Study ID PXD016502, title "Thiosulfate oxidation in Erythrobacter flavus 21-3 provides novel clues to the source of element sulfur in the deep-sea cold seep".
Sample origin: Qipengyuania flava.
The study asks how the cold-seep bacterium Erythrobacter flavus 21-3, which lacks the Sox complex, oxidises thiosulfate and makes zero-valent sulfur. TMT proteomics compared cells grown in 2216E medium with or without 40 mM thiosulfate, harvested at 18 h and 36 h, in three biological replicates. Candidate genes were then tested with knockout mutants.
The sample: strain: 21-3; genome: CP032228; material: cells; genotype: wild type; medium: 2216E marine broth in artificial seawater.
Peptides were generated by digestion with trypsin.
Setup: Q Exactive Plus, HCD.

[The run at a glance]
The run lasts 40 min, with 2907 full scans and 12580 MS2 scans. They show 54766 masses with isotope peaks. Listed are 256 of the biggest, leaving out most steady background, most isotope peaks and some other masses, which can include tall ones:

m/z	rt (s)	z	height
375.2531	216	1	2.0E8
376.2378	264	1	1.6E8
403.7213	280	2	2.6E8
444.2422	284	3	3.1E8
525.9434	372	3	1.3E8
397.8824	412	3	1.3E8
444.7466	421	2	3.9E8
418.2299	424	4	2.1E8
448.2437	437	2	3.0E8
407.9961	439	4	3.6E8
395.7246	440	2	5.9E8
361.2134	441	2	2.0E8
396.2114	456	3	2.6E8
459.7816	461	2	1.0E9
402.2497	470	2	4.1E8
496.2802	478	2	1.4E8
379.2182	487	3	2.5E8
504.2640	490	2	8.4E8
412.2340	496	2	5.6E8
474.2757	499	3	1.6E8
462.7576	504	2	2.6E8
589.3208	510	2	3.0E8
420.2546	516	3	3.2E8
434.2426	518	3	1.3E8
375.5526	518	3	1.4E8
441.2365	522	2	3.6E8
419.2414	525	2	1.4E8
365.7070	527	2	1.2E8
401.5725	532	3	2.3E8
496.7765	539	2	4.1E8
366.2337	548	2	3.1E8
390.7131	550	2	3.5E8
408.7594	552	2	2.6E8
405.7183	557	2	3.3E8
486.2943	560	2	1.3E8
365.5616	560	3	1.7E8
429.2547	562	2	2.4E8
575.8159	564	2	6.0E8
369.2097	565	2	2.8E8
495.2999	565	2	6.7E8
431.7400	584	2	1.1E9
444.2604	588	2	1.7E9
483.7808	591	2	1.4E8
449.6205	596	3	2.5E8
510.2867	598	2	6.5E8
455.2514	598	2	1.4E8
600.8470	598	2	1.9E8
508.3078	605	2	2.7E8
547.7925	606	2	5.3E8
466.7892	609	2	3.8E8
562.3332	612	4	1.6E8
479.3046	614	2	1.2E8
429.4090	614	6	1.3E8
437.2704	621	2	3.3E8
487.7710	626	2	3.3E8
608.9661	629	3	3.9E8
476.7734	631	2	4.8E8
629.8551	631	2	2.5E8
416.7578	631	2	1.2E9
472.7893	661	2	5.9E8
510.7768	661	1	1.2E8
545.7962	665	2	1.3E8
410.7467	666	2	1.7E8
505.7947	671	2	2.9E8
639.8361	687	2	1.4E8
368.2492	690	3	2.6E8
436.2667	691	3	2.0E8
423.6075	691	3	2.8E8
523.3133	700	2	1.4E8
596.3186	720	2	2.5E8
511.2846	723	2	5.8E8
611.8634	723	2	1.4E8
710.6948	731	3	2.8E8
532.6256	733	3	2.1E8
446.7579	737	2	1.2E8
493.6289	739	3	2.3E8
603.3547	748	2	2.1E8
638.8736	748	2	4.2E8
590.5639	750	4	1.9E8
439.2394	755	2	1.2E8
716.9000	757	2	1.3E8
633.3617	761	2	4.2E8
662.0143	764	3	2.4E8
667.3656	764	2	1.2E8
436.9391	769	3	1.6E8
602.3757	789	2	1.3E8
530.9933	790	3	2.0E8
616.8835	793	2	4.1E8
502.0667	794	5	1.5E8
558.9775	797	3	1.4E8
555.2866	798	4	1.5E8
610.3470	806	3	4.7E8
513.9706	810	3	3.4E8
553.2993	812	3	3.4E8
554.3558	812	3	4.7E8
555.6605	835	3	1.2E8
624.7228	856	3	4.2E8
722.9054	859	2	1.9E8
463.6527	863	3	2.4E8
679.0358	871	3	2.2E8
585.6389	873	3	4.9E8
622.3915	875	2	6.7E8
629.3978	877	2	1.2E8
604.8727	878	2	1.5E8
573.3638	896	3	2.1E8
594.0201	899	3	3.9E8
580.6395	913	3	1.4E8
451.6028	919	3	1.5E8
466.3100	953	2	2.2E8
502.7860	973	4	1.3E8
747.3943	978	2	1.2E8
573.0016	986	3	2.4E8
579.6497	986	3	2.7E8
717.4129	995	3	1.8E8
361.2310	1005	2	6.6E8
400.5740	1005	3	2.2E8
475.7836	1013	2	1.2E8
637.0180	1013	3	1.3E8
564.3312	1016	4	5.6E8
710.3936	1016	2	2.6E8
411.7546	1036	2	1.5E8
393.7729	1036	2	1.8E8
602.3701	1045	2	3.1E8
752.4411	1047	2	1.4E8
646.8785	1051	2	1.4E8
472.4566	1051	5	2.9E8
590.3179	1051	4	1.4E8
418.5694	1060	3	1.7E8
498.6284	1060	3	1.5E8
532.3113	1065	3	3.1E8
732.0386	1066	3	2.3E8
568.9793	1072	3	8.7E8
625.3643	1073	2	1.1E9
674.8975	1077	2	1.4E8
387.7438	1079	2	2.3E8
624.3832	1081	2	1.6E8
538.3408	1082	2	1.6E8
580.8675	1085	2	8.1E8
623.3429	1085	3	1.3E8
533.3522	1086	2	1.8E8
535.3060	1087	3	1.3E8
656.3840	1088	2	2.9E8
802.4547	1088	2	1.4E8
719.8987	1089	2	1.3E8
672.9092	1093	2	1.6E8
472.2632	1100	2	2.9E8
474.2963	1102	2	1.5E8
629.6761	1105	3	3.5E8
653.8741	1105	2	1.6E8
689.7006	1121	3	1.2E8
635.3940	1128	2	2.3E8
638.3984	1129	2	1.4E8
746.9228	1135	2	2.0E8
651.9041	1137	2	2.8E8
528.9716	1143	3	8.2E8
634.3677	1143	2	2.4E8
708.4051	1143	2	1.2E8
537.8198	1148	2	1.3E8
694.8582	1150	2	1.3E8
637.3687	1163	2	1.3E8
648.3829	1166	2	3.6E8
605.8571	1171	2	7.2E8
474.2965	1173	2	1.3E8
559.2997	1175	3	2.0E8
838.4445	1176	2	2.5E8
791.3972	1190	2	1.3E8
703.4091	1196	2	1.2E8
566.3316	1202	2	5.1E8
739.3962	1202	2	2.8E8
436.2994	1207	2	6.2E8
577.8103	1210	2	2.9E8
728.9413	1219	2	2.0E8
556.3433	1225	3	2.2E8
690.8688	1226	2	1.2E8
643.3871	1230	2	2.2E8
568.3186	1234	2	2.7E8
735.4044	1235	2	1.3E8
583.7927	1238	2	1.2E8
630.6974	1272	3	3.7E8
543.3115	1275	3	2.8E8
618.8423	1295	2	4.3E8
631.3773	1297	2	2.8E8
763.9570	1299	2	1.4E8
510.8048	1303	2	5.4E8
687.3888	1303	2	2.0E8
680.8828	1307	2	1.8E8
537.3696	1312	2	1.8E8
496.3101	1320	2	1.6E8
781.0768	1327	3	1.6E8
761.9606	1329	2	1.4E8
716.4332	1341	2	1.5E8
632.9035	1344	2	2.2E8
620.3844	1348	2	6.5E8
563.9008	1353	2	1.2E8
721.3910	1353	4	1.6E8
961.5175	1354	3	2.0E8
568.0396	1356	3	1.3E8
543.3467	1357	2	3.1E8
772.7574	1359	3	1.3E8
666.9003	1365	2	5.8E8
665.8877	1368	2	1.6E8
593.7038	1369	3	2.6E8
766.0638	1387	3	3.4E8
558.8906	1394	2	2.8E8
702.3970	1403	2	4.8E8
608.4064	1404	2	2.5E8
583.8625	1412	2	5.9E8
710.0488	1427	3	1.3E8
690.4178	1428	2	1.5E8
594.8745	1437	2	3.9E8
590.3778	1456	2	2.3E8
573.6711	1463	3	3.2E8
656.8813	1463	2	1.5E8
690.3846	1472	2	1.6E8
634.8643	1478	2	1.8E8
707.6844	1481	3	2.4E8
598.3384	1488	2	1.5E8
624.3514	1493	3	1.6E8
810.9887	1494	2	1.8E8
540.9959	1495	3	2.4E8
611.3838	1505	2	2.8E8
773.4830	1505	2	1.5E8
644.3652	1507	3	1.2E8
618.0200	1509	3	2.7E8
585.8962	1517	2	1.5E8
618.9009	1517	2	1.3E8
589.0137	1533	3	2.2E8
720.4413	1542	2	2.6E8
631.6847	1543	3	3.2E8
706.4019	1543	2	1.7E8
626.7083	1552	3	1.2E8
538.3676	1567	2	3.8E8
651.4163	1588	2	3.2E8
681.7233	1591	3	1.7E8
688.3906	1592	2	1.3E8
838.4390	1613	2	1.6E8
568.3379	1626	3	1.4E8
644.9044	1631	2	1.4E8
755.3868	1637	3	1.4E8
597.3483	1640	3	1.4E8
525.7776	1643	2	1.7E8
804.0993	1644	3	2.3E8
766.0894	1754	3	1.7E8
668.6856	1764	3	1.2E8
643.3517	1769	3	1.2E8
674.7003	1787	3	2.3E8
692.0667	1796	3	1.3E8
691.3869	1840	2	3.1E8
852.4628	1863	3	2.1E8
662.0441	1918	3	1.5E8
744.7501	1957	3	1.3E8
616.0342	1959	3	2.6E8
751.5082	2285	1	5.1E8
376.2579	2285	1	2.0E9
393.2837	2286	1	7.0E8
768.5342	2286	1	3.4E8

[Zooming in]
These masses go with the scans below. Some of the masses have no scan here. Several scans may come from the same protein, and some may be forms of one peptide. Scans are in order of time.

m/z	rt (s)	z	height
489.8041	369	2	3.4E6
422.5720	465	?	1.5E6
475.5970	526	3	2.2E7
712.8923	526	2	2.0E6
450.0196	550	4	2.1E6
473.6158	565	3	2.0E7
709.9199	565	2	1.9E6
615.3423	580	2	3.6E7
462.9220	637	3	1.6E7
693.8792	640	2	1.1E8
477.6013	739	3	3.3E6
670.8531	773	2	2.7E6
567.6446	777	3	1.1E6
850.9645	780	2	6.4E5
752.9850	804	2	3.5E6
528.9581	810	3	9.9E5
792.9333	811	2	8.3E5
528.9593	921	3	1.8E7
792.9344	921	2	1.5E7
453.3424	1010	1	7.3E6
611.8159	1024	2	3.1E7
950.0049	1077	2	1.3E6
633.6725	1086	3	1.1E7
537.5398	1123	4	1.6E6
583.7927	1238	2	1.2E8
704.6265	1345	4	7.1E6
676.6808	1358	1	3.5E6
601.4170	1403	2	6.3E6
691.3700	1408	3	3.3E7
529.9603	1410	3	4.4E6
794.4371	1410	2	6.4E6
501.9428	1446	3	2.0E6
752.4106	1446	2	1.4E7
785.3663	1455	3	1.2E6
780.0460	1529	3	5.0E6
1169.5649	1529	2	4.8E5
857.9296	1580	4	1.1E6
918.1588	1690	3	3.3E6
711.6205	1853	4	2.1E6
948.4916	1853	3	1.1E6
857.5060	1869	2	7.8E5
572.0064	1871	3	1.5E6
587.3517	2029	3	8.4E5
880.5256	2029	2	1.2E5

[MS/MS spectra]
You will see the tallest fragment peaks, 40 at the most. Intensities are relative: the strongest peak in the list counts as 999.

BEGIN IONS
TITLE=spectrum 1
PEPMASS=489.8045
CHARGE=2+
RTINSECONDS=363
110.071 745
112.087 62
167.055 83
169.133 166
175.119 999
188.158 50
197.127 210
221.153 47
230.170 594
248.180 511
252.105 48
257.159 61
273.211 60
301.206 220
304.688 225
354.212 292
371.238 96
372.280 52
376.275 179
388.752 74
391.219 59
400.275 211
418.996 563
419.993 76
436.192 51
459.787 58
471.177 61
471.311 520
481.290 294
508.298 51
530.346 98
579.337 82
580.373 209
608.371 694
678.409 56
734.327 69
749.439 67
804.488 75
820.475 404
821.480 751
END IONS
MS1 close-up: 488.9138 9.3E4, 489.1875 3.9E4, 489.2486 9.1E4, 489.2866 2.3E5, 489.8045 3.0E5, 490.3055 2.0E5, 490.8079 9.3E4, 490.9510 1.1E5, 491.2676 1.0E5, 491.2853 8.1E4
Ions assigned: 110.071 = Imm-H, 112.087 = Imm-R-17, 169.133 = internal PV-28, 175.119 = y(1), 197.127 = internal PV, 230.170 = intact tag, 257.159 = y(2)-17, 273.211 = a(1), 301.206 = b(1), 304.688 = b(4)(2+), 354.212 = y(3)-17, 371.238 = y(3), 372.280 = a(2), 400.275 = b(2), 471.311 = b(3), 481.290 = parent-17(2+), 508.298 = y(4), 579.337 = y(5), 580.373 = a(4), 608.371 = b(4), 678.409 = y(6), 804.488 = b(6)
Assignment: (tmt)-AVAHPVR - secure

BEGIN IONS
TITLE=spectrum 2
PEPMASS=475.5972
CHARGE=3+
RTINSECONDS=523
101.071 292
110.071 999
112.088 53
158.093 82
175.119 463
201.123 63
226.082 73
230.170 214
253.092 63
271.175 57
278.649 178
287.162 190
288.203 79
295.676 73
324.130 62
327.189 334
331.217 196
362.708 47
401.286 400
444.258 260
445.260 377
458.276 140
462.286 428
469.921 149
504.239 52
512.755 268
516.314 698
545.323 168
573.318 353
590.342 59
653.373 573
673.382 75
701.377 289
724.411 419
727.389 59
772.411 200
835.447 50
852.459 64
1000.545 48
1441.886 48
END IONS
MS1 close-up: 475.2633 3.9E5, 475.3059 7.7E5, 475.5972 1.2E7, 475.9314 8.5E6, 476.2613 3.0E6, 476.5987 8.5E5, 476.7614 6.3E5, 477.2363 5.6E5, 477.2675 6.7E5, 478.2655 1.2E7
Ions assigned: 101.071 = Imm-Q, 110.071 = Imm-H, 112.088 = Imm-R-17, 158.093 = y(1)-17, 175.119 = y(1), 230.170 = intact tag, 253.092 = internal HD, 271.175 = y(2)-17, 288.203 = y(2), 324.130 = internal AHD, 327.189 = y(5)(2+), 331.217 = b(1), 362.708 = y(6)(2+), 401.286 = y(3), 445.260 = b(2), 469.921 = parent-17(3+), 504.239 = b(7)-17(2+), 512.755 = b(7)(2+), 516.314 = y(4), 545.323 = a(3), 573.318 = b(3), 653.373 = y(5), 673.382 = a(4), 701.377 = b(4), 724.411 = y(6), 772.411 = b(5), 835.447 = y(7)-17, 852.459 = y(7)
Assignment: (tmt)-TNQQAHDIIR - secure

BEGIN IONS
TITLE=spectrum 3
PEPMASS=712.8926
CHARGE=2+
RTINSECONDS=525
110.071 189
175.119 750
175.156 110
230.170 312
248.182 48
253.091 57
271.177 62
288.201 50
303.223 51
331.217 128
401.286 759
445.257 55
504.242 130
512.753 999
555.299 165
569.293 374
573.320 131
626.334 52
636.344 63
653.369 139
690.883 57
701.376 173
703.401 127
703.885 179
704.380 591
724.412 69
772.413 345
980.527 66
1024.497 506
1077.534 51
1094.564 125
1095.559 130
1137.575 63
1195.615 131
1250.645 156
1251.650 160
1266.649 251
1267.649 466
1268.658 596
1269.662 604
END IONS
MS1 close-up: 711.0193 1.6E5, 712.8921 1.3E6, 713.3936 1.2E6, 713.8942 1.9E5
The same neutral mass as scan 2, in a different charge state and at about the same time. Shared peaks include scan 2's b(4), b(5), b(7)(2+), y(1), y(2), y(3), y(5) and y(6).
Ions assigned: 110.071 = Imm-H, 175.119 = y(1), 230.170 = intact tag, 253.091 = internal HD, 271.177 = y(2)-17, 288.201 = y(2), 303.223 = a(1), 331.217 = b(1), 401.286 = y(3), 445.257 = b(2), 504.242 = b(7)-17(2+), 512.753 = b(7)(2+), 569.293 = b(8)(2+), 573.320 = b(3), 636.344 = y(5)-17, 653.369 = y(5), 701.376 = b(4), 703.885 = parent-18(2+), 704.380 = parent-17(2+), 724.412 = y(6), 772.413 = b(5), 980.527 = y(8), 1024.497 = b(7), 1077.534 = y(9)-17, 1094.564 = y(9), 1095.559 = y(9) isotope, 1137.575 = b(8)
Assignment: (tmt)-TNQQAHDIIR - secure

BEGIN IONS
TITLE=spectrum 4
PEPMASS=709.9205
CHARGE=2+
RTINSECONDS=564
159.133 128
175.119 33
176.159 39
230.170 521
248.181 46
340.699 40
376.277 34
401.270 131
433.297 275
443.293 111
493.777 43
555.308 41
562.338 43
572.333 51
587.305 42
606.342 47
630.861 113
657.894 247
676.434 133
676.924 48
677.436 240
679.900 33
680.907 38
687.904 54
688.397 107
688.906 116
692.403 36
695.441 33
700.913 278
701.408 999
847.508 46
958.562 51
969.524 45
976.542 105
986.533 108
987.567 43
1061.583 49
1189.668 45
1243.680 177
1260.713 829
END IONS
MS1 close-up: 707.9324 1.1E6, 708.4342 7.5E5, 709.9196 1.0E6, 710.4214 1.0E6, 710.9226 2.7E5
Ions assigned: 230.170 = intact tag, 376.277 = y(1), 433.297 = y(2), 443.293 = b(2), 493.777 = b(7)(2+), 555.308 = b(3)-17, 562.338 = y(3), 572.333 = b(3), 700.913 = parent-18(2+), 701.408 = parent-17(2+), 847.508 = y(6), 969.524 = b(7)-17, 976.542 = y(7), 986.533 = b(7)
Assignment: (tmt)-GRELATEGK(tmt) - secure

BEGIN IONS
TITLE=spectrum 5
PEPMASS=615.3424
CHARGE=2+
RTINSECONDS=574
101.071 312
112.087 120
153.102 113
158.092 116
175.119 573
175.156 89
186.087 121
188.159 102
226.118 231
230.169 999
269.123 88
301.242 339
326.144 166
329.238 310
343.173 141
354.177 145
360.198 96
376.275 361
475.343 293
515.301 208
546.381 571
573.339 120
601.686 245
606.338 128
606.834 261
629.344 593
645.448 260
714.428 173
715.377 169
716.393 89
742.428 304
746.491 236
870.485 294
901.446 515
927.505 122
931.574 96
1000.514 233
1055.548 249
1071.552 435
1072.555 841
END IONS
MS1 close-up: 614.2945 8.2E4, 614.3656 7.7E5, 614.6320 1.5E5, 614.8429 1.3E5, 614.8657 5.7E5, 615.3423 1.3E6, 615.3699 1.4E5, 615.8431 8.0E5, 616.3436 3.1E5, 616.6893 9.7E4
Ions assigned: 101.071 = Imm-Q, 112.087 = Imm-R-17, 158.092 = y(1)-17, 175.119 = y(1), 186.087 = internal QG, 230.169 = intact tag, 301.242 = a(1), 329.238 = b(1), 343.173 = y(3)-17, 360.198 = y(3), 515.301 = b(3), 606.338 = parent-18(2+), 606.834 = parent-17(2+), 629.344 = b(4), 714.428 = a(5), 715.377 = y(6), 742.428 = b(5), 870.485 = b(6), 901.446 = y(8), 927.505 = b(7)
Assignment: (tmt)-VGENIQGQR - secure

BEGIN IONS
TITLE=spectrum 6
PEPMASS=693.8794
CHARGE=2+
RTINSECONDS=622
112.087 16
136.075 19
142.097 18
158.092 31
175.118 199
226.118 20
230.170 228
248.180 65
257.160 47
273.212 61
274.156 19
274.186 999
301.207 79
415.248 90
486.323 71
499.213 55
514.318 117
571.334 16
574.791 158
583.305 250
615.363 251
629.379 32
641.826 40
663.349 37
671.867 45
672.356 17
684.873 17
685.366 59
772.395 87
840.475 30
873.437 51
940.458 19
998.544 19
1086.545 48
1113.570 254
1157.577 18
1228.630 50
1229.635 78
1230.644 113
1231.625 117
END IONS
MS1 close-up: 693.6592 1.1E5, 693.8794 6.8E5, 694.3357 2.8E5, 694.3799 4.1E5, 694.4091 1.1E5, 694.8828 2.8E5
Ions assigned: 112.087 = Imm-R-17, 158.092 = y(1)-17, 175.118 = y(1), 226.118 = internal PQ, 230.170 = intact tag, 257.160 = y(2)-17, 273.212 = a(1), 274.186 = y(2), 301.207 = b(1), 415.248 = b(2), 486.323 = a(3), 499.213 = internal PQSAD, 514.318 = b(3), 615.363 = b(4), 684.873 = parent-18(2+), 685.366 = parent-17(2+), 772.395 = y(7), 840.475 = b(6), 873.437 = y(8), 998.544 = b(8), 1086.545 = y(10), 1113.570 = b(9)
Assignment: (tmt)-ANVTPQSADVR - secure

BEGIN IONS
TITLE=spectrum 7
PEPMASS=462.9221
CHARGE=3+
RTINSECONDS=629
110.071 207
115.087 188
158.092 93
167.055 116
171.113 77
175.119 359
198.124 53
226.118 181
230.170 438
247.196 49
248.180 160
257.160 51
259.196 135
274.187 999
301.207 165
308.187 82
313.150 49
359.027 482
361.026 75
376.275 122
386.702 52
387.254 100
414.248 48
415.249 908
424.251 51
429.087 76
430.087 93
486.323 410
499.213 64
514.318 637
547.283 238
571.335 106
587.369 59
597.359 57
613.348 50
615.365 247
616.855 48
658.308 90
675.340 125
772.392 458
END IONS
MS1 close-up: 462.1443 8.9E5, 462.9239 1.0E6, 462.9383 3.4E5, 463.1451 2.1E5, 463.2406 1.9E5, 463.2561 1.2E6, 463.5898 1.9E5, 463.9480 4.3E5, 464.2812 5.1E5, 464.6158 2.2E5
Same neutral mass as scan 6, in a different charge state and at about the same time. Shared peaks include scan 6's b(1), b(2), b(3), b(4), y(1), y(2) and y(7).
Ions assigned: 158.092 = y(1)-17, 175.119 = y(1), 198.124 = internal PQ-28, 226.118 = internal PQ, 230.170 = intact tag, 257.160 = y(2)-17, 274.187 = y(2), 301.207 = b(1), 313.150 = internal PQS, 386.702 = y(7)(2+), 387.254 = a(2), 415.249 = b(2), 486.323 = a(3), 499.213 = internal PQSAD, 514.318 = b(3), 547.283 = y(5), 587.369 = a(4), 597.359 = b(4)-18, 615.365 = b(4), 658.308 = y(6)-17, 675.340 = y(6), 772.392 = y(7)
Assignment: (tmt)-ANVTPQSADVR - secure

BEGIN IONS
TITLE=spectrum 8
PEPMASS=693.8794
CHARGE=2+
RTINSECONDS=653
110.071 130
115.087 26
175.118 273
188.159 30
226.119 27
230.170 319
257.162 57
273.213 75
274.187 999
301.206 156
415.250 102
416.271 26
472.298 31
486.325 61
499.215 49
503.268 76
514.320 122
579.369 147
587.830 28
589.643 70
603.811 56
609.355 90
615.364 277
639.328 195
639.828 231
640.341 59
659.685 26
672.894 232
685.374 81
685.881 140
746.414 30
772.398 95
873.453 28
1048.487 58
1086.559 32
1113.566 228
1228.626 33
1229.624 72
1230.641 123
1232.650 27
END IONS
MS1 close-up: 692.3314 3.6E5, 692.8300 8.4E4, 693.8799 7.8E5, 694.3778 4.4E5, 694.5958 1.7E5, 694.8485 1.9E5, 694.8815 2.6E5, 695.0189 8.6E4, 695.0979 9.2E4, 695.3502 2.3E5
The same precursor as scan 6. Shared peaks include that scan's b(3), b(4), b(9), y(1), y(2), y(7), y(8) and y(10).
Ions assigned: 175.118 = y(1), 226.119 = internal PQ, 230.170 = intact tag, 257.162 = y(2)-17, 273.213 = a(1), 274.187 = y(2), 301.206 = b(1), 415.250 = b(2), 486.325 = a(3), 499.215 = internal PQSAD, 514.320 = b(3), 615.364 = b(4), 685.374 = parent-17(2+), 772.398 = y(7), 873.453 = y(8), 1086.559 = y(10), 1113.566 = b(9)
Assignment: (tmt)-ANVTPQSADVR - secure

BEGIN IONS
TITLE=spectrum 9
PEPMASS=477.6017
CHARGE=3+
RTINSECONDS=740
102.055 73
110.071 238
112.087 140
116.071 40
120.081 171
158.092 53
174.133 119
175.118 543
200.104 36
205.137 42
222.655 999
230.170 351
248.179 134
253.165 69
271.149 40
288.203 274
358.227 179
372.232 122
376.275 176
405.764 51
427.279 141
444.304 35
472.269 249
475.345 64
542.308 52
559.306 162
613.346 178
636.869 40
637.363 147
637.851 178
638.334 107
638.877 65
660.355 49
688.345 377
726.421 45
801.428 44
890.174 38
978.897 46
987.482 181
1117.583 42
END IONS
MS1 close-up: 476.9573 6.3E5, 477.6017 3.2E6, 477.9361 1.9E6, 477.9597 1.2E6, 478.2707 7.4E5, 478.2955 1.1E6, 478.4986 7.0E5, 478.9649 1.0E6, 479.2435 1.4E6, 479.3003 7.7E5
Ions assigned: 102.055 = Imm-E, 112.087 = Imm-R-17, 158.092 = y(1)-17, 175.118 = y(1), 222.655 = y(3)(2+), 230.170 = intact tag, 358.227 = b(1), 372.232 = y(6)(2+), 427.279 = y(3)-17, 444.304 = y(3), 472.269 = b(2), 542.308 = y(4)-17, 559.306 = b(3), 613.346 = y(5)-17, 688.345 = b(4), 726.421 = y(6)-17, 801.428 = b(5), 987.482 = b(7)
Assignment: (tmt)-QNSELADLRR - secure

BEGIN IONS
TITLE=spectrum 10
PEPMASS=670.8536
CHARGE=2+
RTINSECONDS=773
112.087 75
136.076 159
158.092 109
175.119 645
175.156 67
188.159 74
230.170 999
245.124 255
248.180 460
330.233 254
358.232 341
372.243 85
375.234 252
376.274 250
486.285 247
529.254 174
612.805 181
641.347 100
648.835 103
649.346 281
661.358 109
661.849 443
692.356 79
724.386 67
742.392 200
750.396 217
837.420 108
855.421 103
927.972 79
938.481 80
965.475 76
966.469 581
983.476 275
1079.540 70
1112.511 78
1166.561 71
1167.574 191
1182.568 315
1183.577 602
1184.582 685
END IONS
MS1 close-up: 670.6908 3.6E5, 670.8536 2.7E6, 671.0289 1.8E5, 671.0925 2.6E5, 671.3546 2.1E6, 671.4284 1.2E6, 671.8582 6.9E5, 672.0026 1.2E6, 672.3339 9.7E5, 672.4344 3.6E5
Ions assigned: 112.087 = Imm-R-17, 136.076 = Imm-Y, 158.092 = y(1)-17, 175.119 = y(1), 230.170 = intact tag, 245.124 = y(2)-17, 330.233 = a(1), 358.232 = b(1), 375.234 = y(3), 486.285 = b(2), 649.346 = b(3), 661.849 = parent-18(2+), 692.356 = y(6), 750.396 = b(4), 837.420 = b(5), 855.421 = y(7), 938.481 = a(6), 965.475 = y(8)-18, 966.469 = b(6), 983.476 = y(8)
Assignment: (tmt)-QQYTSELSR - secure

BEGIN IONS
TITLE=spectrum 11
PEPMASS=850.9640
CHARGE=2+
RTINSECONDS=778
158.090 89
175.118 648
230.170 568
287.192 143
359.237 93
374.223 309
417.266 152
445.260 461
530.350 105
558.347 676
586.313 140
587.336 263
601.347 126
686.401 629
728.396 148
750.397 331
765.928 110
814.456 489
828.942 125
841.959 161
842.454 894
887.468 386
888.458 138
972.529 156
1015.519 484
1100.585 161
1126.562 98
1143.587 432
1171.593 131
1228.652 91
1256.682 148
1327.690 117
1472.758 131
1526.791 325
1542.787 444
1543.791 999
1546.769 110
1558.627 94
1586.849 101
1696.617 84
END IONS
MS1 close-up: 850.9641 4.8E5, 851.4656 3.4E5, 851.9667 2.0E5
Ions assigned: 158.090 = y(1)-17, 175.118 = y(1), 230.170 = intact tag, 287.192 = b(1), 359.237 = y(3), 374.223 = b(2), 417.266 = a(3), 445.260 = b(3), 530.350 = a(4), 558.347 = b(4), 601.347 = y(6), 686.401 = b(5), 814.456 = b(6), 841.959 = parent-18(2+), 842.454 = parent-17(2+), 887.468 = y(9), 972.529 = b(8), 1015.519 = y(10), 1100.585 = b(9), 1126.562 = y(11)-17, 1143.587 = y(11), 1228.652 = b(11), 1256.682 = y(12), 1327.690 = y(13), 1526.791 = b(14)
Assignment: (tmt)-GSALQQGTQAGNLAR - secure

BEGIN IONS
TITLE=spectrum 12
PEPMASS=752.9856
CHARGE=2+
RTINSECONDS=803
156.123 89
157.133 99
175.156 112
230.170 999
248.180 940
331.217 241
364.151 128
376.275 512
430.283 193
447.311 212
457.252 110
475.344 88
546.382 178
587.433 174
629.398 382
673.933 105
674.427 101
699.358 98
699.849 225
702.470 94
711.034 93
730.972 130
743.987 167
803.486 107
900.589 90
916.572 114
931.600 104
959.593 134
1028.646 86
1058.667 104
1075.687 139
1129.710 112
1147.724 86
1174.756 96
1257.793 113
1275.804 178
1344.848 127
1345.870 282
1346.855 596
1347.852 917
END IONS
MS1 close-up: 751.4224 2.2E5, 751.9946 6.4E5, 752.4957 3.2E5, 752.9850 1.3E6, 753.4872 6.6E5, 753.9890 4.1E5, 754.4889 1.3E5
Ions assigned: 230.170 = intact tag, 331.217 = b(1), 376.275 = y(1), 430.283 = b(2), 475.344 = y(2), 743.987 = parent-18(2+), 1058.667 = y(7)-17, 1075.687 = y(7), 1129.710 = b(8), 1174.756 = y(8)
Assignment: (tmt)-TVRTFPVVK(tmt) - outside chance

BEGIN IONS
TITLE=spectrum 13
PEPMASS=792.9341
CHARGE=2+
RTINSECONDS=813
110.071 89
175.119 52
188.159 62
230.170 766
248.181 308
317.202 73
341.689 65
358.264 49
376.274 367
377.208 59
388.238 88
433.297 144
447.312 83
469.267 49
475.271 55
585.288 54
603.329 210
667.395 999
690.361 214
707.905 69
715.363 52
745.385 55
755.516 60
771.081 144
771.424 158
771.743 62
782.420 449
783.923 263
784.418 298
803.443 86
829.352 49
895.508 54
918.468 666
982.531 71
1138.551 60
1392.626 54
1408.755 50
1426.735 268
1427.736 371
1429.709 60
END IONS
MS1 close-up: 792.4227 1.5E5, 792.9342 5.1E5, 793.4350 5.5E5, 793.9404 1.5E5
Ions assigned: 230.170 = intact tag, 317.202 = b(1), 358.264 = y(1)-18, 376.274 = y(1), 388.238 = b(2), 447.312 = y(2), 475.271 = b(3), 603.329 = b(4), 667.395 = y(4), 690.361 = b(5), 782.420 = y(5), 783.923 = parent-18(2+), 784.418 = parent-17(2+), 803.443 = b(6), 895.508 = y(6), 918.468 = b(7), 982.531 = y(7), 1138.551 = b(9)
Assignment: (tmt)-SASQSLDGYAK(tmt) - secure

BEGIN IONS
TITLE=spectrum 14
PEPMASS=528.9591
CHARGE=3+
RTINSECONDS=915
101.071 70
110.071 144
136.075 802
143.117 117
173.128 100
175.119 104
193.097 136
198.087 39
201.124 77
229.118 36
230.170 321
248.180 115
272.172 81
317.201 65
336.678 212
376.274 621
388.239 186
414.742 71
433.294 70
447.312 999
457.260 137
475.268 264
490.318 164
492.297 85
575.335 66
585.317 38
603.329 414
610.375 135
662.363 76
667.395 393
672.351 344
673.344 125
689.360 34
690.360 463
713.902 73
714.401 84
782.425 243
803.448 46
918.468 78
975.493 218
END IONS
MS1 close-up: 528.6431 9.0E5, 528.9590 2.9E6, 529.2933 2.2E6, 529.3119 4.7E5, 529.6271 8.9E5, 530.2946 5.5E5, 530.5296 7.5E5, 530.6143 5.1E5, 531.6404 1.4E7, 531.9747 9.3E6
Same neutral mass as scan 13, in a different charge state, but 2 min later. The peaks in common include that scan's b(4), b(5), b(6), b(7), y(1), y(2), y(4) and y(5).
Ions assigned: 101.071 = Imm-Q, 136.075 = Imm-Y, 173.128 = internal SL-28, 201.124 = internal SL, 229.118 = internal LD, 230.170 = intact tag, 317.201 = b(1), 376.274 = y(1), 388.239 = b(2), 447.312 = y(2), 457.260 = b(3)-18, 475.268 = b(3), 575.335 = a(4), 585.317 = b(4)-18, 603.329 = b(4), 610.375 = y(3), 662.363 = a(5), 667.395 = y(4), 672.351 = b(5)-18, 690.360 = b(5), 782.425 = y(5), 803.448 = b(6), 918.468 = b(7), 975.493 = b(8)
Assignment: (tmt)-SASQSLDGYAK(tmt) - secure

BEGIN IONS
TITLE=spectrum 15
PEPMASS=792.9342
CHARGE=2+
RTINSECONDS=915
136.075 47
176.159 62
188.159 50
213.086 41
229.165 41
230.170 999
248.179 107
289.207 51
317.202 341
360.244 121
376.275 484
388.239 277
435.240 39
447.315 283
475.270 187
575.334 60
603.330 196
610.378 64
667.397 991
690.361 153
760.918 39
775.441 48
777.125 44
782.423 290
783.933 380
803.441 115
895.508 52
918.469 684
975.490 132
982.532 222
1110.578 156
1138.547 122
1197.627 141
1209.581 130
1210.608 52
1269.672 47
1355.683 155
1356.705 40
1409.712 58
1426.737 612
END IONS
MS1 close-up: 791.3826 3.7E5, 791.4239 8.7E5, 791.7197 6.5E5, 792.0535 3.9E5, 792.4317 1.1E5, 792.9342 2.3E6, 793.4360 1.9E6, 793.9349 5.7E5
Same precursor as scan 13, but 2 min later. Shared peaks include scan 13's b(7), b(9), y(1), y(2), y(4), y(5), y(6) and y(7).
Ions assigned: 136.075 = Imm-Y, 230.170 = intact tag, 289.207 = a(1), 317.202 = b(1), 360.244 = a(2), 376.275 = y(1), 388.239 = b(2), 447.315 = y(2), 475.270 = b(3), 575.334 = a(4), 603.330 = b(4), 610.378 = y(3), 667.397 = y(4), 690.361 = b(5), 782.423 = y(5), 783.933 = parent-18(2+), 803.441 = b(6), 895.508 = y(6), 918.469 = b(7), 975.490 = b(8), 982.532 = y(7), 1138.547 = b(9), 1197.627 = y(9), 1209.581 = b(10)
Assignment: (tmt)-SASQSLDGYAK(tmt) - secure

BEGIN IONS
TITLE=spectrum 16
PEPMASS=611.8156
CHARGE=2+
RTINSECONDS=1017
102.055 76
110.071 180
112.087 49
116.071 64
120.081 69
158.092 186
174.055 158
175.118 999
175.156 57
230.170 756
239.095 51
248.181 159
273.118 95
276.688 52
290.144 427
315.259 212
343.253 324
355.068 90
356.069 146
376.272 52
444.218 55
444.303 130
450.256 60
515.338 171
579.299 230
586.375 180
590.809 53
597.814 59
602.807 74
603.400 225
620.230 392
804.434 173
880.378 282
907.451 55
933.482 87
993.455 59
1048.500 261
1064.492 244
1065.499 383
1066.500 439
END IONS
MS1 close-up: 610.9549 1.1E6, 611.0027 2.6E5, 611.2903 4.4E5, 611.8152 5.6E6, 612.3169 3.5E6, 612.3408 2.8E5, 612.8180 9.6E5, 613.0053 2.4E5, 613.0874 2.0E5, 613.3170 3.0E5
Ions assigned: 102.055 = Imm-E, 112.087 = Imm-R-17, 158.092 = y(1)-17, 175.118 = y(1), 230.170 = intact tag, 273.118 = y(2)-17, 290.144 = y(2), 315.259 = a(1), 343.253 = b(1), 444.303 = b(2), 515.338 = b(3), 586.375 = b(4), 602.807 = parent-18(2+), 620.230 = y(4)-17, 804.434 = b(5), 880.378 = y(7), 933.482 = b(6), 1048.500 = b(7)
Assignment: (tmt)-ITAAW(diox)EDR - probable

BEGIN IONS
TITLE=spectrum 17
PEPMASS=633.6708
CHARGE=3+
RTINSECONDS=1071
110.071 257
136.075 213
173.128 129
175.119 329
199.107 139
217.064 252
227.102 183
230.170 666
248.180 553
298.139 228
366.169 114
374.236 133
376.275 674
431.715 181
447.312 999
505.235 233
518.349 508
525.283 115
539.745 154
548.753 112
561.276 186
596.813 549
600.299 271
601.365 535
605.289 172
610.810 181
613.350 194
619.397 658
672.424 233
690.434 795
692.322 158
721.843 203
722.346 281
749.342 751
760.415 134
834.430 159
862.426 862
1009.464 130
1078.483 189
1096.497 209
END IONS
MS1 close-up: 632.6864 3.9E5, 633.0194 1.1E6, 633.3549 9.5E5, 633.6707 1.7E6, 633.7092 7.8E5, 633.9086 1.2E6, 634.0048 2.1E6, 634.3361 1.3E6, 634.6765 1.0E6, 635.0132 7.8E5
Ions assigned: 230.170 = intact tag, 376.275 = y(1), 447.312 = y(2), 518.349 = y(3), 605.289 = b(3), 619.397 = y(4), 672.424 = y(5)-18, 690.434 = y(5), 692.322 = b(4), 749.342 = b(5), 834.430 = a(6), 862.426 = b(6), 1009.464 = b(7), 1078.483 = b(8)-18, 1096.497 = b(8)
Assignment: (tmt)-QC(cam)SSGLM(ox)SIATAAK(tmt) - secure

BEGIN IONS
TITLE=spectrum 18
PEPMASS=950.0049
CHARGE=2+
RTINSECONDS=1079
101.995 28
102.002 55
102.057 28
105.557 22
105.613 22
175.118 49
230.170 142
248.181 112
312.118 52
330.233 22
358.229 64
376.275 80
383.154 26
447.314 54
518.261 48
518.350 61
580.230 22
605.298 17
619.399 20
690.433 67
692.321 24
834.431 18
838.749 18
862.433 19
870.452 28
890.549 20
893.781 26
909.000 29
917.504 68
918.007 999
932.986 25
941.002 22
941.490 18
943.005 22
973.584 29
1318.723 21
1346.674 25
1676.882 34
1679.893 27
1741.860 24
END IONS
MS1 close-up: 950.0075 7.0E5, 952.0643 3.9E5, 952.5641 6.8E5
The same neutral mass as scan 17, in a different charge state and at about the same time. Recurring here: that scan's b(3), b(4), b(6), y(1), y(2), y(3), y(4) and y(5).
Ions assigned: 230.170 = intact tag, 330.233 = a(1), 358.229 = b(1), 376.275 = y(1), 447.314 = y(2), 518.261 = b(2), 518.350 = y(3), 605.298 = b(3), 619.399 = y(4), 690.433 = y(5), 692.321 = b(4), 834.431 = a(6), 862.433 = b(6), 890.549 = y(7), 918.007 = parent-64(2+), 941.002 = parent-18(2+), 941.490 = parent-17(2+), 973.584 = y(8)-64
Assignment: (tmt)-QC(cam)SSGLM(ox)SIATAAK(tmt) - secure

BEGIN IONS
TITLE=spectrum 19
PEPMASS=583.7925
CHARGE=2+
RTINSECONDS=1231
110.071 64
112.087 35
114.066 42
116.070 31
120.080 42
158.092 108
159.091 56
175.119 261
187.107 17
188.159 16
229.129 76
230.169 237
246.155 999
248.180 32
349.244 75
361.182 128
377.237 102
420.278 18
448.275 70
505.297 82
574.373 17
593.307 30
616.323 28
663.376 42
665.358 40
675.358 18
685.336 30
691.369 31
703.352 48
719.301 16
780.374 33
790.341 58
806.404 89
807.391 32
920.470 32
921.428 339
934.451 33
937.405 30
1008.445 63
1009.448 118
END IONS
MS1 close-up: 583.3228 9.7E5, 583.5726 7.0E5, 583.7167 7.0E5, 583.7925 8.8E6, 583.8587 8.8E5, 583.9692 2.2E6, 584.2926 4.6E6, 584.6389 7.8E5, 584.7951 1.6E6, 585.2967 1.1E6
Ions assigned: 112.087 = Imm-R-17, 120.080 = Imm-F, 158.092 = y(1)-17, 159.091 = Imm-W, 175.119 = y(1), 229.129 = y(2)-17, 230.169 = intact tag, 246.155 = y(2), 349.244 = a(1), 361.182 = y(3), 377.237 = b(1), 420.278 = a(2), 448.275 = b(2), 505.297 = b(3), 663.376 = a(4), 691.369 = b(4), 719.301 = y(6), 790.341 = y(7), 806.404 = b(5), 921.428 = b(6)
Assignment: (tmt)-FAGWDDAR - secure

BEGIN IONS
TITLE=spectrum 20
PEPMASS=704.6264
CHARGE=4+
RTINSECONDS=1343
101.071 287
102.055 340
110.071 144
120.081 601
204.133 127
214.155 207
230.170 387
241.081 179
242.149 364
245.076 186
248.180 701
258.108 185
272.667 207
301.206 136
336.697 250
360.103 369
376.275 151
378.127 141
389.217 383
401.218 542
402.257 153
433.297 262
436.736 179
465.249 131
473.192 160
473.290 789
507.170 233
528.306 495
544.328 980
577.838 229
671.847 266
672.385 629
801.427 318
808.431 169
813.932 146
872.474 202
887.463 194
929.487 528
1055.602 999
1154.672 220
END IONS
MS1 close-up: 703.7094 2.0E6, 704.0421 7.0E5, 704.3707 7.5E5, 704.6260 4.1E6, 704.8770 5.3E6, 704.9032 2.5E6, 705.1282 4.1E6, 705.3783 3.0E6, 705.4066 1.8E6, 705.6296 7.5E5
Ions assigned: 101.071 = Imm-Q, 102.055 = Imm-E, 110.071 = Imm-H, 120.081 = Imm-F, 230.170 = intact tag, 242.149 = internal AGL, 245.076 = internal DE, 258.108 = internal QE, 360.103 = internal DDE, 376.275 = y(1), 378.127 = internal FDD, 389.217 = internal AGLF, 402.257 = b(2), 473.290 = b(3), 507.170 = internal FDDE, 528.306 = y(7)(2+), 544.328 = b(4), 577.838 = y(8)(2+), 672.385 = b(5), 801.427 = b(6), 813.932 = y(12)(2+), 872.474 = b(7), 887.463 = y(13)(2+), 929.487 = b(8), 1055.602 = y(7), 1154.672 = y(8)
Assignment: (tmt)-TAAAQEAGLFDDEIVPVSTTH(cam)K(tmt) - favoured

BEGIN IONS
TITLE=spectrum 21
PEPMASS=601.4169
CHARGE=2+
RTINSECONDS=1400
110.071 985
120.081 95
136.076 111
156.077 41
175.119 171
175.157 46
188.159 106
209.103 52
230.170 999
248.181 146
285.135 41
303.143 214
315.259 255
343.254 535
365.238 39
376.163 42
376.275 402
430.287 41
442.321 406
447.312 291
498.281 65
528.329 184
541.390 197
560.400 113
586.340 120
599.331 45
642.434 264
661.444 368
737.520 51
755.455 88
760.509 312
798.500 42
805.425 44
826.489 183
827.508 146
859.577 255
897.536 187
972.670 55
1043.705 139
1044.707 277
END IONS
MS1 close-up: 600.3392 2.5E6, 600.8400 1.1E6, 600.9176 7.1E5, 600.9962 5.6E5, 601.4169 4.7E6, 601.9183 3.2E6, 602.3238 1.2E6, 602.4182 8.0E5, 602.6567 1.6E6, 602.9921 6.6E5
Ions assigned: 230.170 = intact tag, 315.259 = a(1), 343.254 = b(1), 376.275 = y(1), 430.287 = y(6)(2+), 442.321 = b(2), 447.312 = y(2), 541.390 = b(3), 560.400 = y(3), 642.434 = b(4), 661.444 = y(4), 737.520 = b(5)-18, 760.509 = y(5), 859.577 = y(6)
Assignment: (tmt)-LVVTLAK(tmt) - secure

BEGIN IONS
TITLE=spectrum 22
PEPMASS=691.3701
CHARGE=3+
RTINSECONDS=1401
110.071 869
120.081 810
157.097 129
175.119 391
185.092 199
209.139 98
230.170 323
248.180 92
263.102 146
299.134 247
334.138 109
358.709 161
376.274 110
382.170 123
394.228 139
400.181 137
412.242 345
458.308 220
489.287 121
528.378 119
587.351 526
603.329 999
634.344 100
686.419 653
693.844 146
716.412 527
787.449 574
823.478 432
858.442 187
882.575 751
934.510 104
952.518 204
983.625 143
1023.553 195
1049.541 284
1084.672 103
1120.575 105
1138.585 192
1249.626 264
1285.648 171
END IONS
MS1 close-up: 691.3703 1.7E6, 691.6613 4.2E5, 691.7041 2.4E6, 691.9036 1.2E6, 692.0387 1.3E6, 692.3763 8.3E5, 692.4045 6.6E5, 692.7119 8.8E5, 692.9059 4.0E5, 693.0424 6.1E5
Ions assigned: 110.071 = Imm-H, 120.081 = Imm-F, 175.119 = y(1), 230.170 = intact tag, 263.102 = internal FD, 334.138 = internal AFD, 412.242 = y(7)(2+), 458.308 = y(4), 489.287 = b(3), 587.351 = y(5), 603.329 = b(4), 686.419 = y(6), 693.844 = b(11)(2+), 716.412 = b(5), 787.449 = b(6), 823.478 = y(7), 934.510 = b(7), 952.518 = y(8), 1023.553 = y(9), 1049.541 = b(8), 1120.575 = b(9), 1138.585 = y(10), 1249.626 = b(10), 1285.648 = y(11)
Assignment: (tmt)-TTGNLAFDAEHVEVLAR - secure

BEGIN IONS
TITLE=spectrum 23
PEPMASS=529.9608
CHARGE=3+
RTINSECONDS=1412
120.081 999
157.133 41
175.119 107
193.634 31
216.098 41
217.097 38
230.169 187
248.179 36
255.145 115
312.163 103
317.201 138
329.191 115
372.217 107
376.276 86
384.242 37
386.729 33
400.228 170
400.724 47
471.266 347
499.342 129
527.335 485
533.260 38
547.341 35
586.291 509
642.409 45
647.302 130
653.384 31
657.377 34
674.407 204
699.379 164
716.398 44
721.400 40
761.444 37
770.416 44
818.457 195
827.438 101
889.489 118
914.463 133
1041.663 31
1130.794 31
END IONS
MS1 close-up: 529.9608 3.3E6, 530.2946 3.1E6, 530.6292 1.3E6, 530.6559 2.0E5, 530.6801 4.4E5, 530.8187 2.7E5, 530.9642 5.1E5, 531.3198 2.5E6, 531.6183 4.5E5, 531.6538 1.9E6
Ions assigned: 120.081 = Imm-F, 175.119 = y(1), 216.098 = internal SGA, 230.169 = intact tag, 255.145 = y(2)-17, 312.163 = y(3)-17, 317.201 = b(1), 329.191 = y(3), 400.228 = y(4), 471.266 = y(5), 499.342 = a(3), 527.335 = b(3), 586.291 = y(6), 674.407 = b(4), 699.379 = y(7), 761.444 = b(5), 770.416 = y(8), 818.457 = b(6), 827.438 = y(9), 889.489 = b(7), 914.463 = y(10)
Assignment: (tmt)-SPLFSGAIDAAGPR - secure

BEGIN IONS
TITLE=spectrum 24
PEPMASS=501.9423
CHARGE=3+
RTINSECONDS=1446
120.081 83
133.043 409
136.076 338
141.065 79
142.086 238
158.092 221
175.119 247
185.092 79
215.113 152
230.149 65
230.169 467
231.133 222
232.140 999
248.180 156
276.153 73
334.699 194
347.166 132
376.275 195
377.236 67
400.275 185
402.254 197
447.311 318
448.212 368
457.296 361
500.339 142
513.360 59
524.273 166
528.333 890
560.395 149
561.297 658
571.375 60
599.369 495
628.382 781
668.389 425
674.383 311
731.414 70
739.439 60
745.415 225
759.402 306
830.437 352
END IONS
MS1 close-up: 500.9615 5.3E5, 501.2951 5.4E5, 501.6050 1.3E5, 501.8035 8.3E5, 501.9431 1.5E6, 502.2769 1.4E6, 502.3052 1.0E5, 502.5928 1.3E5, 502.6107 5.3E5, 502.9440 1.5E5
Ions assigned: 133.043 = Imm-C(cam), 158.092 = y(1)-17, 175.119 = y(1), 215.113 = y(2)-17, 230.169 = intact tag, 232.140 = y(2), 347.166 = y(3), 400.275 = b(2), 448.212 = y(4), 457.296 = b(3), 500.339 = a(4), 528.333 = b(4), 561.297 = y(5), 571.375 = a(5), 599.369 = b(5), 674.383 = y(6), 745.415 = y(7), 759.402 = b(6), 830.437 = b(7)
Assignment: (tmt)-GLGAAC(cam)ALLTDGR - secure

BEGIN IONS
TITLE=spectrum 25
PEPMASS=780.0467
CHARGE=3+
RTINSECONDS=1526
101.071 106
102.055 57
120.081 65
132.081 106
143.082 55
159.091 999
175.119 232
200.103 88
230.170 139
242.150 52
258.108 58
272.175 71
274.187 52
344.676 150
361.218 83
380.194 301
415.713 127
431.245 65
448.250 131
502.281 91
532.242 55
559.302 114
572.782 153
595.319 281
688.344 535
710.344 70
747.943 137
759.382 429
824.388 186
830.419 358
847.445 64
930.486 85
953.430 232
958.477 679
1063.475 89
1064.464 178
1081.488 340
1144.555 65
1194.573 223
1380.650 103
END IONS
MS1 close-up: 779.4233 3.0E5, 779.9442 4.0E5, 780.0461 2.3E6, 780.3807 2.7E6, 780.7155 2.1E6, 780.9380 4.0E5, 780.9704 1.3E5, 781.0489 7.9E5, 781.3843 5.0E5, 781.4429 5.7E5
Ions assigned: 101.071 = Imm-Q, 102.055 = Imm-E, 120.081 = Imm-F, 143.082 = internal AA, 159.091 = Imm-W, 175.119 = y(1), 200.103 = internal AQ, 230.170 = intact tag, 242.150 = internal LQ, 258.108 = internal QE, 274.187 = y(2), 361.218 = y(3), 431.245 = b(2), 448.250 = y(4), 502.281 = b(3), 532.242 = y(9)-18(2+), 559.302 = b(4), 595.319 = y(5), 688.344 = b(5), 710.344 = y(6), 759.382 = b(6), 824.388 = y(7), 830.419 = b(7), 930.486 = a(8), 953.430 = y(8), 958.477 = b(8), 1063.475 = y(9)-18, 1064.464 = y(9)-17, 1081.488 = y(9), 1144.555 = b(9), 1194.573 = y(10), 1380.650 = y(11)
Assignment: (tmt)-SNAGEAAQWLQENDFSSVR - secure

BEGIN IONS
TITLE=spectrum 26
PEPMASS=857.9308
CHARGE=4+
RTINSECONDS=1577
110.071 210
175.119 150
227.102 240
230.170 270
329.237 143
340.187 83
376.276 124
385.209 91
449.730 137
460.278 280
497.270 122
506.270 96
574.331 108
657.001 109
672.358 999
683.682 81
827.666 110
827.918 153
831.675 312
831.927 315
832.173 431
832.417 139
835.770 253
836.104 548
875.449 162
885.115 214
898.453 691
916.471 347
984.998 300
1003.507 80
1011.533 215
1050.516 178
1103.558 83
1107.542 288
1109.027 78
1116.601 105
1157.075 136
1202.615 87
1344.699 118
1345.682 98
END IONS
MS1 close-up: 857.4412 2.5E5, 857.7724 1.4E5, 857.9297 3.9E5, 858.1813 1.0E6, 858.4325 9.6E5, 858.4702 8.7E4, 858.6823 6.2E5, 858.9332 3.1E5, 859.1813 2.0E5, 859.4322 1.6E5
Ions assigned: 110.071 = Imm-H, 175.119 = y(1), 230.170 = intact tag, 329.237 = b(1), 340.187 = internal PEL, 460.278 = b(2), 574.331 = y(5), 672.358 = b(4), 875.449 = y(8), 898.453 = b(6), 1003.507 = y(9), 1011.533 = b(7), 1116.601 = y(10), 1157.075 = b(18)(2+), 1344.699 = y(12)
Assignment: (tmt)-VMPDPELVNMH(cam)GAIYMPMLQTAETVAQR - outside chance

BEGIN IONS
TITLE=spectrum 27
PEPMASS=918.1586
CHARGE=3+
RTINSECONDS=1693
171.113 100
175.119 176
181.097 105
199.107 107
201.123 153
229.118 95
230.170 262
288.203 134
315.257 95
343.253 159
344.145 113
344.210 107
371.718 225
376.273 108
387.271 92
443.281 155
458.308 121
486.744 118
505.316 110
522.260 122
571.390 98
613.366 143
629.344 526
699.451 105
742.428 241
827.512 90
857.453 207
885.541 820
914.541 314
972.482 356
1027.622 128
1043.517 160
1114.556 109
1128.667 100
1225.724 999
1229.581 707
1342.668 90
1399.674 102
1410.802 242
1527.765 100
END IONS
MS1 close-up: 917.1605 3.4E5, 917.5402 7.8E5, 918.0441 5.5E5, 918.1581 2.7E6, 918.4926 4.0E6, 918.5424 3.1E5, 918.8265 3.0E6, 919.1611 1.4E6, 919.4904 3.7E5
Ions assigned: 171.113 = internal IG, 175.119 = y(1), 181.097 = internal PT-18, 199.107 = internal PT, 201.123 = internal LS, 229.118 = internal ID, 230.170 = intact tag, 288.203 = y(2), 344.145 = internal IDD, 344.210 = b(1), 387.271 = y(3), 443.281 = b(2), 458.308 = y(4), 571.390 = y(5), 613.366 = y(11)(2+), 629.344 = b(4), 699.451 = y(6), 742.428 = b(5), 827.512 = y(7), 857.453 = b(6), 914.541 = y(8), 972.482 = b(7), 1027.622 = y(9), 1043.517 = b(8), 1114.556 = b(9), 1128.667 = y(10), 1225.724 = y(11), 1229.581 = b(10), 1342.668 = b(11), 1410.802 = y(13)
Assignment: (tmt)-NVGEIDDAADIGQPTLSQQLAVLR - secure

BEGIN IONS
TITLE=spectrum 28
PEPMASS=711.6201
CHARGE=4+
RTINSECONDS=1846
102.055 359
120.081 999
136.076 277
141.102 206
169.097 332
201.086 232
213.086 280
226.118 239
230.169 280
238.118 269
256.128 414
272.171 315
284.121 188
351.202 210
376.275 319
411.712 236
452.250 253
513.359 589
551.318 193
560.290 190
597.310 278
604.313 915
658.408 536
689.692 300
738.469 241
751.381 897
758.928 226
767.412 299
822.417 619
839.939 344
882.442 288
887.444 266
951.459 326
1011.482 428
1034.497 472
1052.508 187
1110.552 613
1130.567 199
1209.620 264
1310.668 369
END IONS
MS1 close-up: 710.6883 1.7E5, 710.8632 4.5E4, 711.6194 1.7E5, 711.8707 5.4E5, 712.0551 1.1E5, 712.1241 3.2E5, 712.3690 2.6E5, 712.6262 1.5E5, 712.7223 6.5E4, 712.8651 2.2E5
Ions assigned: 102.055 = Imm-E, 120.081 = Imm-F, 141.102 = internal PA-28, 169.097 = internal PA, 201.086 = internal AE, 230.169 = intact tag, 238.118 = internal PAS-18, 256.128 = internal PAS, 272.171 = y(2), 560.290 = y(16)(3+), 597.310 = y(5), 604.313 = b(4), 751.381 = b(5), 767.412 = y(7), 822.417 = b(6), 839.939 = y(16)(2+), 882.442 = y(8), 951.459 = b(7), 1011.482 = y(9), 1034.497 = b(8)-18, 1052.508 = b(8), 1110.552 = y(10), 1209.620 = y(11), 1310.668 = y(12)
Assignment: (tmt)-ASSEFAETLPASITVVEDAVTSHPR - secure

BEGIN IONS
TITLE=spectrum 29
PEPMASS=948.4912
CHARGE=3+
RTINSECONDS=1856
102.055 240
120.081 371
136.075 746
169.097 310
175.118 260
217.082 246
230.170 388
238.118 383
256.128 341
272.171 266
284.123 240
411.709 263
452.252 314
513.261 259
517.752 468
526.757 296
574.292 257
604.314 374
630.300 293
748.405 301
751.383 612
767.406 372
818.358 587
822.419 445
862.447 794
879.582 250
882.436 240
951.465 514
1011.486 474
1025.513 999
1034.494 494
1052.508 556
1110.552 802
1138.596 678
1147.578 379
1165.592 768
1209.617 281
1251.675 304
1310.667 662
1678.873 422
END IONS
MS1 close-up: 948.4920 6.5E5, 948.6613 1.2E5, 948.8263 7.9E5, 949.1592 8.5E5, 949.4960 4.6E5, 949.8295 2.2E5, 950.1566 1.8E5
The same neutral mass as scan 28, in a different charge state and at about the same time. Shared peaks include scan 28's b(7), b(8), y(2), y(8), y(9), y(10), y(11) and y(12).
Ions assigned: 102.055 = Imm-E, 120.081 = Imm-F, 169.097 = internal PA, 175.118 = y(1), 217.082 = internal SE, 230.170 = intact tag, 238.118 = internal PAS-18, 256.128 = internal PAS, 272.171 = y(2), 604.314 = b(4), 751.383 = b(5), 822.419 = b(6), 882.436 = y(8), 951.465 = b(7), 1011.486 = y(9), 1034.494 = b(8)-18, 1052.508 = b(8), 1110.552 = y(10), 1147.578 = b(9)-18, 1165.592 = b(9), 1209.617 = y(11), 1310.667 = y(12), 1678.873 = y(16)
Assignment: (tmt)-ASSEFAETLPASITVVEDAVTSHPR - secure

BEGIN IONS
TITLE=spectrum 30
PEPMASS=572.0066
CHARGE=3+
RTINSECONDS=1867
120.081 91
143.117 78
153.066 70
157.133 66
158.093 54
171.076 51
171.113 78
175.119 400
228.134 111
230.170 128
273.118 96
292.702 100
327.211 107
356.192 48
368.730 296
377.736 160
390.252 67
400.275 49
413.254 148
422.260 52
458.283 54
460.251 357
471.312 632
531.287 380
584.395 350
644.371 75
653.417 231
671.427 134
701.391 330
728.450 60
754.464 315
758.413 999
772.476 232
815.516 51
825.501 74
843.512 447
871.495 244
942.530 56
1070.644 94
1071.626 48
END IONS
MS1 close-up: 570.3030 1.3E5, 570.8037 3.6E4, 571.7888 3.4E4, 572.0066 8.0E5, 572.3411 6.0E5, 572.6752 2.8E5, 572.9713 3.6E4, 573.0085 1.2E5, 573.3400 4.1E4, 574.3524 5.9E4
Ions assigned: 143.117 = internal LG-28, 158.093 = y(1)-17, 171.113 = internal LG, 175.119 = y(1), 228.134 = internal LGG, 230.170 = intact tag, 273.118 = y(2)-17, 400.275 = b(2), 460.251 = y(4), 471.312 = b(3), 531.287 = y(5), 584.395 = b(4), 644.371 = y(6), 653.417 = b(5)-18, 671.427 = b(5), 701.391 = y(7), 754.464 = b(6)-18, 758.413 = y(8), 772.476 = b(6), 815.516 = a(7), 825.501 = b(7)-18, 843.512 = b(7), 871.495 = y(9), 942.530 = y(10), 1070.644 = b(10)
Assignment: (tmt)-LGAISTALGGLAGIDR - secure

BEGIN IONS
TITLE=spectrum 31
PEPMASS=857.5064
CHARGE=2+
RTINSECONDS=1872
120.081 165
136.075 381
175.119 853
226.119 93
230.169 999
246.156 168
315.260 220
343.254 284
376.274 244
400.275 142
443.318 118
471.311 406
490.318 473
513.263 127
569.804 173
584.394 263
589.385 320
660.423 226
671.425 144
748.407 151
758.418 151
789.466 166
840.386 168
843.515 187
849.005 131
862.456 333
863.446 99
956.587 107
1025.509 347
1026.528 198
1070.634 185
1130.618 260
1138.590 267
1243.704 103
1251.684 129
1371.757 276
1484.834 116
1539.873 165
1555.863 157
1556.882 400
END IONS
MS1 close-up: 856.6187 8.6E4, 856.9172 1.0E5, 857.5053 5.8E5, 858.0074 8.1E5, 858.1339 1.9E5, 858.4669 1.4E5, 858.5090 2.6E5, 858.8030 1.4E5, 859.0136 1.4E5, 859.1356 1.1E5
Same neutral mass as scan 30, in a different charge state and at about the same time. Recurring here: scan 30's b(2), b(3), b(4), b(5), b(7), b(10), y(1) and y(8).
Ions assigned: 175.119 = y(1), 230.169 = intact tag, 315.260 = a(1), 343.254 = b(1), 400.275 = b(2), 443.318 = a(3), 471.311 = b(3), 584.394 = b(4), 671.425 = b(5), 758.418 = y(8), 843.515 = b(7), 849.005 = parent-17(2+), 956.587 = b(8), 1070.634 = b(10), 1130.618 = y(12), 1243.704 = y(13), 1371.757 = y(15), 1539.873 = b(15)
Assignment: (tmt)-LGAISTALGGLAGIDR - secure

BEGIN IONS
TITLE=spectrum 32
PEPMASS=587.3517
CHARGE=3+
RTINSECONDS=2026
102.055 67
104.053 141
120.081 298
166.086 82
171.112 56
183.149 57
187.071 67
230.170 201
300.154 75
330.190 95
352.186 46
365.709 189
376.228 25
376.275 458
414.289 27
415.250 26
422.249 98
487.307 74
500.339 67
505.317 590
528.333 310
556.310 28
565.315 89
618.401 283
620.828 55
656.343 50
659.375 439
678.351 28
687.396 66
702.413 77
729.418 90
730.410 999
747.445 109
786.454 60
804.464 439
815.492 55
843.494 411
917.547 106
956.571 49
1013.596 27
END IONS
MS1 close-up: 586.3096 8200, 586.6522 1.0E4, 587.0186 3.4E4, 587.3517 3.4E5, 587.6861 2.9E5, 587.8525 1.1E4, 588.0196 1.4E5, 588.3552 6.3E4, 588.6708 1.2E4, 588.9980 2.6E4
Ions assigned: 102.055 = Imm-E, 104.053 = Imm-M, 171.112 = internal GI, 187.071 = internal GE, 230.170 = intact tag, 300.154 = internal LGE, 365.709 = y(4)-17(2+), 376.275 = y(1), 415.250 = b(3), 487.307 = y(2)-18, 500.339 = a(4), 505.317 = y(2), 528.333 = b(4), 618.401 = y(3), 659.375 = b(5), 702.413 = a(6), 730.410 = b(6), 747.445 = y(4), 786.454 = y(5)-18, 804.464 = y(5), 843.494 = b(7), 917.547 = y(6), 956.571 = b(8), 1013.596 = b(9)
Assignment: (tmt)-AGGIMAILGELEK(tmt) - secure

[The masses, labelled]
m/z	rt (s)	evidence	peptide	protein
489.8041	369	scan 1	(tmt)-AVAHPVR	Transcriptional regulator (A0A222ESD2)
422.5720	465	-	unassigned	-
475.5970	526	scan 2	(tmt)-TNQQAHDIIR	mnmG
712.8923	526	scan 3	(tmt)-TNQQAHDIIR	mnmG
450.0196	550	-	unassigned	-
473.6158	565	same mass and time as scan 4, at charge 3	(tmt)-GRELATEGK(tmt)	DUF883 domain-containing protein (A0A3T1CIL0)
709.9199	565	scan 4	(tmt)-GRELATEGK(tmt)	DUF883 domain-containing protein (A0A3T1CIL0)
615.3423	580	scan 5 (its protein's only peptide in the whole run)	(tmt)-VGENIQGQR	Fe2OG dioxygenase domain-containing protein (A0A3T1CHW0) (rests on one peptide)
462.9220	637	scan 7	(tmt)-ANVTPQSADVR	dapD
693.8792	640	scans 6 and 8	(tmt)-ANVTPQSADVR	dapD
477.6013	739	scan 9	(tmt)-QNSELADLRR	mnmG
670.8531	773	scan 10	(tmt)-QQYTSELSR	mnmG
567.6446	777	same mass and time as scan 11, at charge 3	(tmt)-GSALQQGTQAGNLAR	acetyl-CoA C-acyltransferase (A0A222EQS7)
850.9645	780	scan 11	(tmt)-GSALQQGTQAGNLAR	acetyl-CoA C-acyltransferase (A0A222EQS7)
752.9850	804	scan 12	(tmt)-TVRTFPVVK(tmt) (only a guess)	-
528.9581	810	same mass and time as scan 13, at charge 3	(tmt)-SASQSLDGYAK(tmt)	DUF883 domain-containing protein (A0A3T1CIL0)
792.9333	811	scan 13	(tmt)-SASQSLDGYAK(tmt)	DUF883 domain-containing protein (A0A3T1CIL0)
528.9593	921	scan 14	(tmt)-SASQSLDGYAK(tmt)	DUF883 domain-containing protein (A0A3T1CIL0)
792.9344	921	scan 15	(tmt)-SASQSLDGYAK(tmt)	DUF883 domain-containing protein (A0A3T1CIL0)
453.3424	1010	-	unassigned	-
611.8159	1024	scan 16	(tmt)-ITAAW(diox)EDR	dapD
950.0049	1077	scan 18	(tmt)-QC(cam)SSGLM(ox)SIATAAK(tmt)	acetyl-CoA C-acyltransferase (A0A222EQS7)
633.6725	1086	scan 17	(tmt)-QC(cam)SSGLM(ox)SIATAAK(tmt)	acetyl-CoA C-acyltransferase (A0A222EQS7)
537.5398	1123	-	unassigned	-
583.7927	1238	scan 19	(tmt)-FAGWDDAR	dapD
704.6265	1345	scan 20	(tmt)-TAAAQEAGLFDDEIVPVSTTH(cam)K(tmt) (uncertain)	acetyl-CoA C-acyltransferase (A0A222EQS7), if the peptide is right
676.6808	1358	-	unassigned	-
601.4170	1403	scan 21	(tmt)-LVVTLAK(tmt)	ilvD
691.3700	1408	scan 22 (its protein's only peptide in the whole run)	(tmt)-TTGNLAFDAEHVEVLAR	Bacterial surface antigen (D15) domain-containing protein (A0A5P6N9S5) (rests on one peptide)
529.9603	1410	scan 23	(tmt)-SPLFSGAIDAAGPR	mnmG
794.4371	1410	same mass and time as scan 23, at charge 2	(tmt)-SPLFSGAIDAAGPR	mnmG
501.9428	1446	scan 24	(tmt)-GLGAAC(cam)ALLTDGR	ilvD
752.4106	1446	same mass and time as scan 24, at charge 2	(tmt)-GLGAAC(cam)ALLTDGR	ilvD
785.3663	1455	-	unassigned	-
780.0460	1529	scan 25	(tmt)-SNAGEAAQWLQENDFSSVR	YdcF family protein (A0A222EYZ0)
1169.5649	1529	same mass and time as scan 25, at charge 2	(tmt)-SNAGEAAQWLQENDFSSVR	YdcF family protein (A0A222EYZ0)
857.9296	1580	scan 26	(tmt)-VMPDPELVNMH(cam)GAIYMPMLQTAETVAQR (only a guess)	acetyl-CoA C-acyltransferase (A0A222EQS7), if the peptide is right
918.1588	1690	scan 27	(tmt)-NVGEIDDAADIGQPTLSQQLAVLR	Transcriptional regulator (A0A222ESD2)
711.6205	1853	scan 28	(tmt)-ASSEFAETLPASITVVEDAVTSHPR	YdcF family protein (A0A222EYZ0)
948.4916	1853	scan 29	(tmt)-ASSEFAETLPASITVVEDAVTSHPR	YdcF family protein (A0A222EYZ0)
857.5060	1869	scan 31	(tmt)-LGAISTALGGLAGIDR	Transcriptional regulator (A0A222ESD2)
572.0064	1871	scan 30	(tmt)-LGAISTALGGLAGIDR	Transcriptional regulator (A0A222ESD2)
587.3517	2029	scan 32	(tmt)-AGGIMAILGELEK(tmt)	ilvD
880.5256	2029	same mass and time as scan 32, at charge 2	(tmt)-AGGIMAILGELEK(tmt)	ilvD

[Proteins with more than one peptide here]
- Scans 1, 27, 30 and 31: 3 peptides of Transcriptional regulator (D0Y83_15230, A0A222ESD2, Qipengyuania flava). These scans cover residues 12-18, 31-54 and 77-92 of its 112 residues.
- Scans 2, 3, 9, 10 and 23: 4 peptides of tRNA uridine 5-carboxymethylaminomethyl modification enzyme MnmG (mnmG, A0A3T1CEW5, Qipengyuania flava). These scans cover residues 243-252, 258-271, 470-478 and 545-554 of its 616 residues.
- Scans 4, 13, 14 and 15: 2 peptides of DUF883 domain-containing protein (EKJ_16590, A0A3T1CIL0, Qipengyuania flava). These scans cover residues 115-123 and 158-168 of its 212 residues.
- Scans 6, 7, 8, 16 and 19: 3 peptides of 2,3,4,5-tetrahydropyridine-2,6-dicarboxylate N-succinyltransferase (dapD, A0A3T1CE20, Qipengyuania flava). These scans cover residues 9-27 and 92-99 of its 274 residues.
- Scans 11, 17 and 18: 2 peptides of acetyl-CoA C-acyltransferase (EKJ_05190, A0A222EQS7, Qipengyuania flava). These scans cover residues 55-69 and 89-102 of its 392 residues. Scans 20 and 26 may belong here too.
- Scans 21, 24 and 32: 3 peptides of Dihydroxy-acid dehydratase (ilvD, A0A3T1CJ99, Qipengyuania flava). These scans cover residues 238-244, 329-341 and 503-515 of its 615 residues.
- Scans 25, 28 and 29: 2 peptides of YdcF family protein (D0Y83_05060, A0A222EYZ0, Qipengyuania flava). These scans cover residues 101-119 and 130-154 of its 176 residues.